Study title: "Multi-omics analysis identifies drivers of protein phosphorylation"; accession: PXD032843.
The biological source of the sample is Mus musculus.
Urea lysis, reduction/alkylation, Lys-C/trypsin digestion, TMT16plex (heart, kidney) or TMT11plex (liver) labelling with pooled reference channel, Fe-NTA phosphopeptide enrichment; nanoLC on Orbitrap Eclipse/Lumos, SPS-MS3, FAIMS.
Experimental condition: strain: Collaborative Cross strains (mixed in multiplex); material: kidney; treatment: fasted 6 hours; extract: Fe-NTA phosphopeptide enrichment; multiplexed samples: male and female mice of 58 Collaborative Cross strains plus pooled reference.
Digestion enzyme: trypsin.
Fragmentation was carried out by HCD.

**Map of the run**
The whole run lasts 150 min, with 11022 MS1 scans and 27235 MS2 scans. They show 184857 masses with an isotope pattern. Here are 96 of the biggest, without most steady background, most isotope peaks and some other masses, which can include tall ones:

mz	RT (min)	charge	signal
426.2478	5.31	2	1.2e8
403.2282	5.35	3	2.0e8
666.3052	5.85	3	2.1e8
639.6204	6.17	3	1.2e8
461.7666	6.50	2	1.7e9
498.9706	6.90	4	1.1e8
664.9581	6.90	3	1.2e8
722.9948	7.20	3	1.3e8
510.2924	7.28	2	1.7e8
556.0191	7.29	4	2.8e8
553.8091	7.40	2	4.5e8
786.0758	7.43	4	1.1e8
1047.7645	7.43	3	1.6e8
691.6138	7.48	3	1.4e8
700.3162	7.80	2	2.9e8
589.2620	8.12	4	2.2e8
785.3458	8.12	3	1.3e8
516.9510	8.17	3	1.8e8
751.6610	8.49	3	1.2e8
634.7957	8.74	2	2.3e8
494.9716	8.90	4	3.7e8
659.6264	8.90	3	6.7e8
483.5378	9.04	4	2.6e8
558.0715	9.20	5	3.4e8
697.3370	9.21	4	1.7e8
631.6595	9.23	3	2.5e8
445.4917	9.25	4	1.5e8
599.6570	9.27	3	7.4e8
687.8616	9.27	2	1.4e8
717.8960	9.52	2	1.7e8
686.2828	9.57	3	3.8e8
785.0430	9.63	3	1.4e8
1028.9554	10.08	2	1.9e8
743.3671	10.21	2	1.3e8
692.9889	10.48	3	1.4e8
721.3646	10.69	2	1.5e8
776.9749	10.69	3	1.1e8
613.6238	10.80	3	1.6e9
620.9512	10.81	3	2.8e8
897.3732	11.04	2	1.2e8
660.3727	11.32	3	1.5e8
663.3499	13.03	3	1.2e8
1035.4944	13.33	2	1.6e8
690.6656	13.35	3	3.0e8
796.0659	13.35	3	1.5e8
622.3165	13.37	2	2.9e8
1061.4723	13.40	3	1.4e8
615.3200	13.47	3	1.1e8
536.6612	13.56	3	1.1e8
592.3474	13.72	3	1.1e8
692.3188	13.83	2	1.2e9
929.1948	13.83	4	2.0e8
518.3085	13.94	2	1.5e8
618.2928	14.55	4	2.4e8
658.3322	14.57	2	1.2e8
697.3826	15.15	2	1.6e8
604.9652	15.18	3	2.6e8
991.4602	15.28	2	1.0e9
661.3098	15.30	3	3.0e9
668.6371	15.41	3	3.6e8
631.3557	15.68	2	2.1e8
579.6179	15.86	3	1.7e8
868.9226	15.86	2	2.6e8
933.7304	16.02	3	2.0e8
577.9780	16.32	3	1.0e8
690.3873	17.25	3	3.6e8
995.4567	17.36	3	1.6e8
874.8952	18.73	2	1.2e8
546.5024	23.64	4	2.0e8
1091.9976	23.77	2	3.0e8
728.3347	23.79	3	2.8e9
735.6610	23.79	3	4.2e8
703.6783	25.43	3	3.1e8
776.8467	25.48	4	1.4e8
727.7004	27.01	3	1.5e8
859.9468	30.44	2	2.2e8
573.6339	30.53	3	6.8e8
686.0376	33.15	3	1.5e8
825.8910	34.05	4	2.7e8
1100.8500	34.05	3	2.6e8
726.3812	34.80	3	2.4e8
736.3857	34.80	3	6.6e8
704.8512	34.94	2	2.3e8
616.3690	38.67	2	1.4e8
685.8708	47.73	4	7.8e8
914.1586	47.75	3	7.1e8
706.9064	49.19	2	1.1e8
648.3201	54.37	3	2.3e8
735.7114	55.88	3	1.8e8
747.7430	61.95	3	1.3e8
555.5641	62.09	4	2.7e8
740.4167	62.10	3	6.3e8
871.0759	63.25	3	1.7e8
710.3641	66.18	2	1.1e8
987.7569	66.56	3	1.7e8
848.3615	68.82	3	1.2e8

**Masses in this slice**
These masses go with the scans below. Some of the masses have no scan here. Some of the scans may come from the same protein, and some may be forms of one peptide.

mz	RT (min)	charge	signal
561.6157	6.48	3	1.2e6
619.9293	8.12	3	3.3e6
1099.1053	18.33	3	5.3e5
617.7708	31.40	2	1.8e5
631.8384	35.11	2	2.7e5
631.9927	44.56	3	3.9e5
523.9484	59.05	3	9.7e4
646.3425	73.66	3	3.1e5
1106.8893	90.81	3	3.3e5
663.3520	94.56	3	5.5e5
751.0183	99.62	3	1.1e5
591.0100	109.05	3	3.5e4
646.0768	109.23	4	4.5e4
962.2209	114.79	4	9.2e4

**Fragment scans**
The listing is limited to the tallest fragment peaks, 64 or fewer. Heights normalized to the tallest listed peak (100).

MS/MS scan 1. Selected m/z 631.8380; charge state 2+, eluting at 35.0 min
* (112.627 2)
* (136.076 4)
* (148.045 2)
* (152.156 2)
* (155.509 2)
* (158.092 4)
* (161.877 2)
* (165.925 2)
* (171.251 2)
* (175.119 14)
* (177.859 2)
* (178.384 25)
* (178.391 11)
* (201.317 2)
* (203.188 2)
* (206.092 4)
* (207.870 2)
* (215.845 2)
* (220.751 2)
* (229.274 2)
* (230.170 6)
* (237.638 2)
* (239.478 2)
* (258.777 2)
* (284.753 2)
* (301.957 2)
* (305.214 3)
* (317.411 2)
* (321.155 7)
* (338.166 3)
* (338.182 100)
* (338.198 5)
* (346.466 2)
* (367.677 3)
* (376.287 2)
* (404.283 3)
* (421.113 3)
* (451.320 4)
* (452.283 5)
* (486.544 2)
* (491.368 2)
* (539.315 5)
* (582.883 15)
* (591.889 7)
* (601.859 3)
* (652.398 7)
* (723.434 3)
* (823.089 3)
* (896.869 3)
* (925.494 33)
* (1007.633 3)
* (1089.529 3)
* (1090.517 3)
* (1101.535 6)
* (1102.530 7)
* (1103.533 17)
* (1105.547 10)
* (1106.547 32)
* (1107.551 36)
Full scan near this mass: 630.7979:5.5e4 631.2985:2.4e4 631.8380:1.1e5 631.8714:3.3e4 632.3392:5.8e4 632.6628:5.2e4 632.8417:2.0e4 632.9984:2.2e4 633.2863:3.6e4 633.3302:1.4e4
Fragment annotation: 136.076 imm(Y), 158.092 y1-NH3, 175.119 y1, 305.214 whole tag, 321.155 y2-NH3, 338.182 y2, 452.283 b1, 539.315 b2, 652.398 b3, 723.434 b4, 925.494 b6
Candidate peptides:
1. [TMTpro]-FSIASDYR: 0.90

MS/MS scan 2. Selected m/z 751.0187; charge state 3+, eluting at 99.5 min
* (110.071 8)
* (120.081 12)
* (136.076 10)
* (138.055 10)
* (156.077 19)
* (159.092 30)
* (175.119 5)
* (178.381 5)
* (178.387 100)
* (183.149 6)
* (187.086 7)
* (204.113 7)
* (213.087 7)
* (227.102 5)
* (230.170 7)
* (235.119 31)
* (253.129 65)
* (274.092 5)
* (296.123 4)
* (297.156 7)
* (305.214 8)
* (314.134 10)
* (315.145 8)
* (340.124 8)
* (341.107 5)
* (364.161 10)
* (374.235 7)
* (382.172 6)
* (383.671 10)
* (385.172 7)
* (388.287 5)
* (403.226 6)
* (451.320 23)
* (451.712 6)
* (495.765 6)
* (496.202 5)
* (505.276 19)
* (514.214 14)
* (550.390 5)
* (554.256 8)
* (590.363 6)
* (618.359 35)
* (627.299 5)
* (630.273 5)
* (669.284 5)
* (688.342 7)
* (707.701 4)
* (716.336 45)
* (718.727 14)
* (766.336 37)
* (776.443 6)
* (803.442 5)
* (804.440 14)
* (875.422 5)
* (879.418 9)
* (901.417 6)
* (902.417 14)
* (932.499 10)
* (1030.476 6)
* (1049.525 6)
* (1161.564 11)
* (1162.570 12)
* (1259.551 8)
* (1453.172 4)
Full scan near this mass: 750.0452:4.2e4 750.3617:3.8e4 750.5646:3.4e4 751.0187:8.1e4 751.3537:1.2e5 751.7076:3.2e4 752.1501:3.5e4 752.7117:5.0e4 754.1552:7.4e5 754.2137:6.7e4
Fragment annotation: 110.071 imm(H), 156.077 y1, 159.092 imm(W), 213.087 int PD, 227.102 int EP, 235.119 y2-H2O, 253.129 y2, 296.123 int PDT-H2O, 305.214 whole tag, 314.134 int PDT, 315.145 int WQ, 364.161 y3-H2O, 382.172 y3, 383.671 y7^2+, 385.172 int PDTA, 505.276 b2-H3PO4, 514.214 int PDTAE, 554.256 y5, 618.359 b3-H3PO4, 669.284 y6, 688.342 a3, 716.336 b3, 766.336 y7, 804.440 b4-H3PO4, 879.418 y8, 902.417 b4, 932.499 b5-H3PO4, 1030.476 b5, 1049.525 y10, 1161.564 b8-H3PO4, 1162.570 b8-H3PO4 M+1, 1259.551 b8
Candidate peptides:
1. [TMTpro]-S[Phospho]MLWQGDGLLPDTAEPH: 0.99

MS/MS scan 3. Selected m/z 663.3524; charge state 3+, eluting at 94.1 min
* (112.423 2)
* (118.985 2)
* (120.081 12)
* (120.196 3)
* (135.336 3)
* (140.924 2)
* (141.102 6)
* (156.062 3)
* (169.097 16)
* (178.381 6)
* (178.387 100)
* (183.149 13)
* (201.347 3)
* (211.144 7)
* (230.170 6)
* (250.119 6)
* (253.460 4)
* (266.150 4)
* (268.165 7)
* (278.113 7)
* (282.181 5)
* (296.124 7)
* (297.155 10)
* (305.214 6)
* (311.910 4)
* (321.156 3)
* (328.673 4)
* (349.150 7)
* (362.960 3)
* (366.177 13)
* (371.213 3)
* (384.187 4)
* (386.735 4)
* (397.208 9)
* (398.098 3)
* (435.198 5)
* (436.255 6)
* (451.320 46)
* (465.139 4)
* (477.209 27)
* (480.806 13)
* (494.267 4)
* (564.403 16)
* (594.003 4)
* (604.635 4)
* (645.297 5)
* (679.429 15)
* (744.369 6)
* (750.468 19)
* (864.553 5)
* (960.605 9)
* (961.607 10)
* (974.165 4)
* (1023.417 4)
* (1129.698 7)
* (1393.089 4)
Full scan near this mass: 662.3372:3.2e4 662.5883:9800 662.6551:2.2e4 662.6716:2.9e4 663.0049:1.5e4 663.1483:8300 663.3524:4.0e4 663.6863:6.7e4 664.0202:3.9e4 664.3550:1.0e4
Fragment annotation: 266.150 int PAP, 268.165 int PAV, 282.181 int APL, 296.124 b3-H3PO4, 297.155 int PAQ, 305.214 whole tag, 397.208 int PLAD, 436.255 int PAVPA, 451.320 y1, 465.139 b4, 480.806 y6^2+, 564.403 y2, 679.429 y3, 750.468 y4, 960.605 y6, 961.607 y6 M+1
Candidate peptides:
1. [Acetyl]-SS[Phospho]PAQPAVPAPLADLK[TMTpro]: 0.80
2. [Acetyl]-S[Phospho]SPAQPAVPAPLADLK[TMTpro]: 0.05

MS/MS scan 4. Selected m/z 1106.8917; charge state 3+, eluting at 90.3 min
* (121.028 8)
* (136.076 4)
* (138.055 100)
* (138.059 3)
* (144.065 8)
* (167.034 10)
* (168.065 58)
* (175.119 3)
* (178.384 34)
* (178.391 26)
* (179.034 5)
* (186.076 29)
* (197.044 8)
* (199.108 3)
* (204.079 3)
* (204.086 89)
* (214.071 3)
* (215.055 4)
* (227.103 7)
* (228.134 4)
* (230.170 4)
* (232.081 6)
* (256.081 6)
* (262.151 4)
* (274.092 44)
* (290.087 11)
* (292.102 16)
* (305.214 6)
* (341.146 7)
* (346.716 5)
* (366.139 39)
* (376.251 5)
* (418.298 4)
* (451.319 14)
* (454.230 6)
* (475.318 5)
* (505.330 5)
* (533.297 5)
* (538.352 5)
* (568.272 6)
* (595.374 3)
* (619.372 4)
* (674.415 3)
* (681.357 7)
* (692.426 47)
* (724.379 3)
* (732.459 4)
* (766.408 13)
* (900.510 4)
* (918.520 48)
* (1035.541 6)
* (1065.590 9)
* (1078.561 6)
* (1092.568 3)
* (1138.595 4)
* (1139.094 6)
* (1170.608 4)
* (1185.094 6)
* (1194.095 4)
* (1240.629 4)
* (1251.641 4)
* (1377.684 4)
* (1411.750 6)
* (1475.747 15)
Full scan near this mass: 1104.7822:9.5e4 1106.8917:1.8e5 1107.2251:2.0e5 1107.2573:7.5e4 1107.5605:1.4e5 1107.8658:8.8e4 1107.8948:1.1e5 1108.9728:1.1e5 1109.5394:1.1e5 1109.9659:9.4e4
Fragment annotation: 305.214 whole tag, 341.146 int PEN, 346.716 y4^2+, 376.251 b1, 451.319 y1, 454.230 int PENL, 475.318 b2, 533.297 y7^2+, 538.352 y2, 568.272 int PENLN, 595.374 y3, 619.372 b4, 674.415 y4-H2O, 681.357 int PENLNL, 692.426 y4, 766.408 b5, 900.510 y6-H2O, 918.520 y6, 1035.541 b8, 1065.590 y7, 1092.568 b9, 1475.747 b14-H3PO4
Candidate peptides:
1. [TMTpro]-AVGSM[Oxidation]PTAGS[Phospho]AGSVPENLNLFPEPGSK[TMTpro]: 0.50
2. [TMTpro]-AVGSM[Oxidation]PTAGSAGS[Phospho]VPENLNLFPEPGSK[TMTpro]: 0.45

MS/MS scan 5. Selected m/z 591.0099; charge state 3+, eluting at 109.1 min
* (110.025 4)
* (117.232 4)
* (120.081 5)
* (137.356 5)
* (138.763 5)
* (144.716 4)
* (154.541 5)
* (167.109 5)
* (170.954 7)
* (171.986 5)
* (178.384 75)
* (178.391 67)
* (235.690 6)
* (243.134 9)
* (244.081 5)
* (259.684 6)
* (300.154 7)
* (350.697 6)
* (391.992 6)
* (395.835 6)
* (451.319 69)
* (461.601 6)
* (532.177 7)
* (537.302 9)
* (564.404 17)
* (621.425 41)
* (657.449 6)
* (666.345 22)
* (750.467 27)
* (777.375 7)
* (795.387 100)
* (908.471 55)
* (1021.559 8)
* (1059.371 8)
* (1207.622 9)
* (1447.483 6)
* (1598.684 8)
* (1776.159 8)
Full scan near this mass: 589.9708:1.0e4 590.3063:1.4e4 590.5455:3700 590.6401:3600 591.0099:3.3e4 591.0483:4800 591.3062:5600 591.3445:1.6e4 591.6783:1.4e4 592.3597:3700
Fragment annotation: 243.134 int EI, 300.154 int LEG, 451.319 y1, 537.302 b2, 564.404 y2, 621.425 y3, 666.345 b3, 750.467 y4, 777.375 b4-H2O, 795.387 b4, 908.471 b5, 1021.559 b6, 1207.622 b8
Candidate peptides:
1. [TMTpro]-TMEEILEGLK[TMTpro]: 0.99

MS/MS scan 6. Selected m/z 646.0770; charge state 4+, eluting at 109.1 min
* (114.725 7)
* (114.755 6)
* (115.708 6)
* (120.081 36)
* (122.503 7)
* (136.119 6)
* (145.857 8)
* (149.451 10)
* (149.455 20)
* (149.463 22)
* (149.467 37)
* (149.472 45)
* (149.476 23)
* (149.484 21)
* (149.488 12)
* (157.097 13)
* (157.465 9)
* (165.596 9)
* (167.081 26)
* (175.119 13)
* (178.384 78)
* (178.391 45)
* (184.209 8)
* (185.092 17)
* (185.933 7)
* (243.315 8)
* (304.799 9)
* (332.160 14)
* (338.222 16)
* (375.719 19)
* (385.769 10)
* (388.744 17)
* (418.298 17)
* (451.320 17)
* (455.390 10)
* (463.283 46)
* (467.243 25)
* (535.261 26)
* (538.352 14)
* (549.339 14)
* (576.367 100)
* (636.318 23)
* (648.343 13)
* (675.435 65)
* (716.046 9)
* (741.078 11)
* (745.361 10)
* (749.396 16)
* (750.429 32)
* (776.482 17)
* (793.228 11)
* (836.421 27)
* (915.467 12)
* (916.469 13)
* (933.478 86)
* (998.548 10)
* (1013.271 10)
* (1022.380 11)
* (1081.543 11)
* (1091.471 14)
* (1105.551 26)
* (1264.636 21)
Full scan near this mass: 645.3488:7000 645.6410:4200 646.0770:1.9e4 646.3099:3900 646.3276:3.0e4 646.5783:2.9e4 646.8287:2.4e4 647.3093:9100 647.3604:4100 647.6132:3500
Fragment annotation: 120.081 imm(F), 175.119 y1, 332.160 int PSF, 463.283 b2, 467.243 y8^2+, 535.261 y4, 576.367 b3, 648.343 y5, 675.435 b4, 749.396 y6, 776.482 b5, 836.421 y7, 915.467 y8-H2O, 916.469 y8-H2O M+1, 933.478 y8, 1264.636 y11
Candidate peptides:
1. [TMTpro]-SALVTS[Phospho]SSSLPSFPSTLSWSR: 0.30
2. [TMTpro]-SALVTSS[Phospho]SSLPSFPSTLSWSR: 0.25
3. [TMTpro]-SALVTSSSS[Phospho]LPSFPSTLSWSR: 0.20
4. [TMTpro]-SALVTSSS[Phospho]SLPSFPSTLSWSR: 0.20

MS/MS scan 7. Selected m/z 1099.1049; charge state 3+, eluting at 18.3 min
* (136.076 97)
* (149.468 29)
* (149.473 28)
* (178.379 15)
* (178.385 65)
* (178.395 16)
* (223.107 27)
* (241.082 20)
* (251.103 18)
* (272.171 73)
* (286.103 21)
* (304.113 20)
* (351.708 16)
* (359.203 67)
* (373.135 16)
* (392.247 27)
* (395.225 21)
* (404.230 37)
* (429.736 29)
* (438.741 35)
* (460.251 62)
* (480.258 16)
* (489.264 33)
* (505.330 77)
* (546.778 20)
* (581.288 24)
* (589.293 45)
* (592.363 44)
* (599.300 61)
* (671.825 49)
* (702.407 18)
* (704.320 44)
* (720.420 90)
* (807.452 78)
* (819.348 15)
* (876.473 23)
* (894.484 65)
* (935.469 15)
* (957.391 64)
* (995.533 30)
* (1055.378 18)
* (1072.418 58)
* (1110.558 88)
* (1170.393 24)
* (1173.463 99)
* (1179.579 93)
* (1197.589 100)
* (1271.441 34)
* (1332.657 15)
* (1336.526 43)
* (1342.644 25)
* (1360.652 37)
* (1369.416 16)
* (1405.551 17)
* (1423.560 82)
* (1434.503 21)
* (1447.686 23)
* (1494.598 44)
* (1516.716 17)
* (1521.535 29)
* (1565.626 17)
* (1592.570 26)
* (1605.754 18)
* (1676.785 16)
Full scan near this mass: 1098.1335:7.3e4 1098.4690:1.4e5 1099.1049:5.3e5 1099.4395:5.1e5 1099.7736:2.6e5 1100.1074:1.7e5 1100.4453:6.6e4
Fragment annotation: 136.076 imm(Y), 223.107 int SY-CO, 251.103 int SY, 272.171 y2, 286.103 int STD-H2O, 304.113 int STD, 359.203 y3, 392.247 b1, 460.251 y4, 505.330 b2, 589.293 y5, 592.363 b3, 702.407 b4-H2O, 704.320 y6, 720.420 b4, 807.452 b5, 819.348 y7, 876.473 b6-H2O, 894.484 b6, 995.533 b7, 1110.558 b8, 1170.393 y10-H3PO4, 1179.579 b9-H2O, 1197.589 b9, 1271.441 y11-H3PO4, 1332.657 a10, 1342.644 b10-H2O, 1360.652 b10, 1369.416 y11, 1434.503 y12-H3PO4, 1447.686 b11, 1516.716 b12-H2O, 1521.535 y13-H3PO4, 1592.570 y14-H3PO4, 1605.754 b13, 1676.785 b14
Candidate peptides:
1. [TMTpro]-SISQSSTDSYSSAASYTDS[Phospho]S[Phospho]DDETSPR: 0.98

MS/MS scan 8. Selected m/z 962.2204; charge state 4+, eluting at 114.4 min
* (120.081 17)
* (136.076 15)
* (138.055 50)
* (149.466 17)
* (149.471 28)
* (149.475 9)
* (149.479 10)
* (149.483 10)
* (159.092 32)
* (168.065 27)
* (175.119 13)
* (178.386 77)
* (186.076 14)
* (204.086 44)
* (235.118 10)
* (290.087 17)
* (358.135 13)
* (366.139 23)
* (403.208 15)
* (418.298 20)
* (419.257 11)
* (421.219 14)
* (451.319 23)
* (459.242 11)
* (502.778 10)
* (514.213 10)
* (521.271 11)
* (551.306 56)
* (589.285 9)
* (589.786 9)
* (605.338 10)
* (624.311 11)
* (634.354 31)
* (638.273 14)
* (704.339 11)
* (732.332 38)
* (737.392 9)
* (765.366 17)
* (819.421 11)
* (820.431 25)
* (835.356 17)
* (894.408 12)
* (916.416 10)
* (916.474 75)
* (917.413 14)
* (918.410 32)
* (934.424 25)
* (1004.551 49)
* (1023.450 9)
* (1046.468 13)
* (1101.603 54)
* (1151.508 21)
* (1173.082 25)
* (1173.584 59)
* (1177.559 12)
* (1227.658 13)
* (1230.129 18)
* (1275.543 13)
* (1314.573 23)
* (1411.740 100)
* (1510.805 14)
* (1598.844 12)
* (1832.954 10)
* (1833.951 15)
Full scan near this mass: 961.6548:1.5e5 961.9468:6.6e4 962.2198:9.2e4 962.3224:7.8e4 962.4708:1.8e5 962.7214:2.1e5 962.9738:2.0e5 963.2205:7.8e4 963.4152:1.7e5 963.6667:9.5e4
Fragment annotation: 159.092 imm(W), 175.119 y1, 358.135 int QGDG, 421.219 int PHSV, 514.213 int PDTAE, 521.271 b2-H3PO4, 634.354 b3-H3PO4, 704.339 a3, 732.332 b3, 819.421 y7, 820.431 b4-H3PO4, 916.474 y8, 918.410 b4, 1046.468 b5, 1173.082 y22^2+, 1173.584 y22^2+ M+1, 1177.559 b8-H3PO4, 1227.658 y11, 1275.543 b8, 1411.740 y13, 1510.805 y14
Candidate peptides:
1. [TMTpro]-S[Phospho]M[Oxidation]LWQGDGLLPDTAEPHSVPSPTLPSTEDVIR: 0.90

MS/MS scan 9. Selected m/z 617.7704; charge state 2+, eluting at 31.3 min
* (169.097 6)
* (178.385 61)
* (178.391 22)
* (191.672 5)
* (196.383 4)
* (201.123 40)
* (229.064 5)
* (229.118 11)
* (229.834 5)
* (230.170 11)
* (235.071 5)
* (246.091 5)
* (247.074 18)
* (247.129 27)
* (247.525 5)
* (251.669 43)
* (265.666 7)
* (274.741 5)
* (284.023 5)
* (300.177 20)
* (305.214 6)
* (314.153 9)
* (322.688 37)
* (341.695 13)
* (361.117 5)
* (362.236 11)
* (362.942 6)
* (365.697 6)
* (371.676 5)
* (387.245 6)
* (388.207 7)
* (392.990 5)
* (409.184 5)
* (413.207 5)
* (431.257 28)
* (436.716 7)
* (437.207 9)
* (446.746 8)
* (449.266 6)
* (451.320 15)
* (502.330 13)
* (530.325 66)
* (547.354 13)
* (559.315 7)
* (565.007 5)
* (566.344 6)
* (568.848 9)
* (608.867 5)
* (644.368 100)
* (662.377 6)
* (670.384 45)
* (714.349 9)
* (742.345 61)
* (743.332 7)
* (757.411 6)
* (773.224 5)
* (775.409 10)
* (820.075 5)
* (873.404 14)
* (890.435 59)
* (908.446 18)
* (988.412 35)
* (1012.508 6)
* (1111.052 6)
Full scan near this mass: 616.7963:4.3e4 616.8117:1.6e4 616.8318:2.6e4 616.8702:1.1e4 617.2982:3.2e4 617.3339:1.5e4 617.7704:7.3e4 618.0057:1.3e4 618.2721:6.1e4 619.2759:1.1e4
Fragment annotation: 229.118 y2-H2O, 246.091 int NM, 247.074 int MD, 247.129 y2, 305.214 whole tag, 361.117 int NMD, 362.236 b1, 431.257 b2-H3PO4, 530.325 b3-H3PO4, 644.368 b4-H3PO4, 714.349 a4, 742.345 b4, 775.409 b5-H3PO4, 890.435 b6-H3PO4, 988.412 b6
Candidate peptides:
1. [TMTpro]-GS[Phospho]VNMDLD: 0.98

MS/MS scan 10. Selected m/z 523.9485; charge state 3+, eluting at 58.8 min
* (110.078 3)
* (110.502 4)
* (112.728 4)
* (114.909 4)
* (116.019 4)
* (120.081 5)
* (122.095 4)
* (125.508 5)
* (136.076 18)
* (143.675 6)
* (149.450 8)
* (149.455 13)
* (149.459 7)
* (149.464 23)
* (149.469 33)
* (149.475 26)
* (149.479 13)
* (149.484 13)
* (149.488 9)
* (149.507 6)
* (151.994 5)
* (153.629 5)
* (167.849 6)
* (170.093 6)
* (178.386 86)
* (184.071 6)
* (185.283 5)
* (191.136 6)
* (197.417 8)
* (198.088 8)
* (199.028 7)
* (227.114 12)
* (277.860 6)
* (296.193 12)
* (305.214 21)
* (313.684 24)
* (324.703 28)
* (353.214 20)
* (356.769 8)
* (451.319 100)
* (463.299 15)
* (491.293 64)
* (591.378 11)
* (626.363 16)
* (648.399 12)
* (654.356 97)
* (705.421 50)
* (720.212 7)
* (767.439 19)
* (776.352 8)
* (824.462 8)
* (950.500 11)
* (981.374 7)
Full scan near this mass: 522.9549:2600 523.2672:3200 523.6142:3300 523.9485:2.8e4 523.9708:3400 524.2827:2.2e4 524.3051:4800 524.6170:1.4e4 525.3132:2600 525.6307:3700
Fragment annotation: nothing assigned
Candidate peptides: no peptide assigned

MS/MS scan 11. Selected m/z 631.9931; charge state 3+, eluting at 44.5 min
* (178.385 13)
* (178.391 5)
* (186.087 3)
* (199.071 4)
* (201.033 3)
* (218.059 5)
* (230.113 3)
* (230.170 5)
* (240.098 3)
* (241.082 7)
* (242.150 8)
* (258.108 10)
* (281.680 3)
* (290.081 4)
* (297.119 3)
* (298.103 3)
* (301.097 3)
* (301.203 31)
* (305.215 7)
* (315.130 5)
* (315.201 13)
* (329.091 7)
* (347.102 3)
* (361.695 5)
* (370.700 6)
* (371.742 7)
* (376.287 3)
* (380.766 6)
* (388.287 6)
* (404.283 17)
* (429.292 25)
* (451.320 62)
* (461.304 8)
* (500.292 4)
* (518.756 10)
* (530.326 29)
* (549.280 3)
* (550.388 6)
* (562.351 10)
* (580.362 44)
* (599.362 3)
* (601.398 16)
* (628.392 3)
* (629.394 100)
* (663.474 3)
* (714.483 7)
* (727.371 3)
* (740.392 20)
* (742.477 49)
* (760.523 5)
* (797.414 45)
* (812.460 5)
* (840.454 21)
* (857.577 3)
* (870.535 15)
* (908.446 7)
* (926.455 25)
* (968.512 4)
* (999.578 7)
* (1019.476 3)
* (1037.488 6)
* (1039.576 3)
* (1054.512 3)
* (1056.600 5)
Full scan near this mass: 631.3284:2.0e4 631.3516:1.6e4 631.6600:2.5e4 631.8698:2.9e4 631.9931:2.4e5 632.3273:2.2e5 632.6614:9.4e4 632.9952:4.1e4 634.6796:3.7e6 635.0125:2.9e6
Fragment annotation: 218.059 int GC[Carbamidomethyl], 230.113 int QE-CO, 240.098 int QE-H2O, 242.150 int LQ, 258.108 int QE, 281.680 y2-H2O^2+, 290.081 int C[Carbamidomethyl]E, 297.119 int QEG-H2O, 305.215 whole tag, 315.130 int QEG, 329.091 int EGC[Carbamidomethyl]-H2O, 347.102 int EGC[Carbamidomethyl], 361.695 y3-H2O^2+, 370.700 y3^2+, 376.287 a1, 404.283 b1, 451.320 y1, 461.304 b2, 518.756 y6-H2O^2+, 530.326 b3-H3PO4, 562.351 y2-H2O, 580.362 y2, 629.394 b4-H3PO4, 727.371 b4, 740.392 y3, 742.477 b5-H3PO4, 797.414 y4, 812.460 a5, 840.454 b5, 870.535 b6-H3PO4, 908.446 y5-H2O, 926.455 y5, 968.512 b6, 999.578 b7-H3PO4, 1037.488 y6-NH3, 1054.512 y6, 1056.600 b8-H3PO4
Candidate peptides:
1. [TMTpro]-VGS[Phospho]VLQEGC[Carbamidomethyl]EK[TMTpro]: 0.99

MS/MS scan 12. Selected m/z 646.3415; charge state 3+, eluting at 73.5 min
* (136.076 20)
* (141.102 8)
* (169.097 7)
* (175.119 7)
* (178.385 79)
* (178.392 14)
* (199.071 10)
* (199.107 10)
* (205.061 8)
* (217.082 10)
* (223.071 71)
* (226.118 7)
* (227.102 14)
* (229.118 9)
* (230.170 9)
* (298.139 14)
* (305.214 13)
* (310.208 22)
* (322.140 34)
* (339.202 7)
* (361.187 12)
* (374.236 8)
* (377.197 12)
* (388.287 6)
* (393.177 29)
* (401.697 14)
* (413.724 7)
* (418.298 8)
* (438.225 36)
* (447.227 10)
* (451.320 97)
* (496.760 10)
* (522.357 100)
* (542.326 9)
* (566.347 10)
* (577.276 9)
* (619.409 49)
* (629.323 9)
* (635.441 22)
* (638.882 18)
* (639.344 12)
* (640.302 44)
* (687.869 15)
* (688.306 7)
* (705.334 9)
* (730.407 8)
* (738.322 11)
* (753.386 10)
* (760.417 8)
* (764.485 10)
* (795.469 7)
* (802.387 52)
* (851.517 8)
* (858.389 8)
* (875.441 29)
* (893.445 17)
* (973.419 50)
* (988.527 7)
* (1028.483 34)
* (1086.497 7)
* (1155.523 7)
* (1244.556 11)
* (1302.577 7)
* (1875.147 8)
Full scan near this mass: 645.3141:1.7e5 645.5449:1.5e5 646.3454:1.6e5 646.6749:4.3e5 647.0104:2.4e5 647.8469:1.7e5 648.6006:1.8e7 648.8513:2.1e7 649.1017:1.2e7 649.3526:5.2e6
Fragment annotation: 305.214 whole tag, 374.236 y4-NH3^2+, 451.320 y1, 522.357 y2, 635.441 y3, 760.417 b5-H3PO4, 764.485 y4, 851.517 y5, 858.389 b5, 875.441 b6-H3PO4, 973.419 b6, 988.527 b7-H3PO4, 1086.497 b7, 1155.523 b8-H2O, 1302.577 b9
Candidate peptides:
1. [TMTpro]-ADS[Phospho]SLDLSELAK[TMTpro]: 0.60
2. [TMTpro]-ADSS[Phospho]LDLSELAK[TMTpro]: 0.40

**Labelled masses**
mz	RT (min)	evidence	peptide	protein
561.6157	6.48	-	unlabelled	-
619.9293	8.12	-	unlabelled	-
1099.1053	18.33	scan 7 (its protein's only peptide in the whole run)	[TMTpro]-SISQSSTDSYSSAASYTDS[Phospho]S[Phospho]DDETSPR	Ahcyl2 (rests on one peptide)
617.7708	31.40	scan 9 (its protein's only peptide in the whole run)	[TMTpro]-GS[Phospho]VNMDLD	Hsph1 (rests on one peptide)
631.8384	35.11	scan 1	[TMTpro]-FSIASDYR	Serpina3k
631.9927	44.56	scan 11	[TMTpro]-VGS[Phospho]VLQEGC[Carbamidomethyl]EK[TMTpro]	Sdha
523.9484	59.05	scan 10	unlabelled	-
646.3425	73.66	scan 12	[TMTpro]-ADS[Phospho]SLDLSELAK[TMTpro] (site uncertain)	a variant or close relative of Git2
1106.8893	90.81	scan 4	[TMTpro]-AVGSM[Oxidation]PTAGS[Phospho]AGSVPENLNLFPEPGSK[TMTpro] (site uncertain)	Smap2
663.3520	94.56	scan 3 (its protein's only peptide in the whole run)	[Acetyl]-SS[Phospho]PAQPAVPAPLADLK[TMTpro] (site uncertain)	Aldh1a1 (rests on one peptide)
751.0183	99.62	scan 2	[TMTpro]-S[Phospho]MLWQGDGLLPDTAEPH	Git2
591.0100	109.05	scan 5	[TMTpro]-TMEEILEGLK[TMTpro]	Serpina3k
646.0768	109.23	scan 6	[TMTpro]-SALVTS[Phospho]SSSLPSFPSTLSWSR (site uncertain)	Git2
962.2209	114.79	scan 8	[TMTpro]-S[Phospho]M[Oxidation]LWQGDGLLPDTAEPHSVPSPTLPSTEDVIR	Git2

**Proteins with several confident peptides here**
- Scans 1 and 5: 2 peptides of Serine (or cysteine) peptidase inhibitor, clade A, member 3K (Serpina3k, A0A0R4J0I1). These scans cover residues 94-103 and 315-322 of its 418 residues.
- Scans 2, 6, 8 and 12: 4 peptides of ARF GTPase-activating protein GIT2 (Git2, Q9JLQ2) or of its close relatives.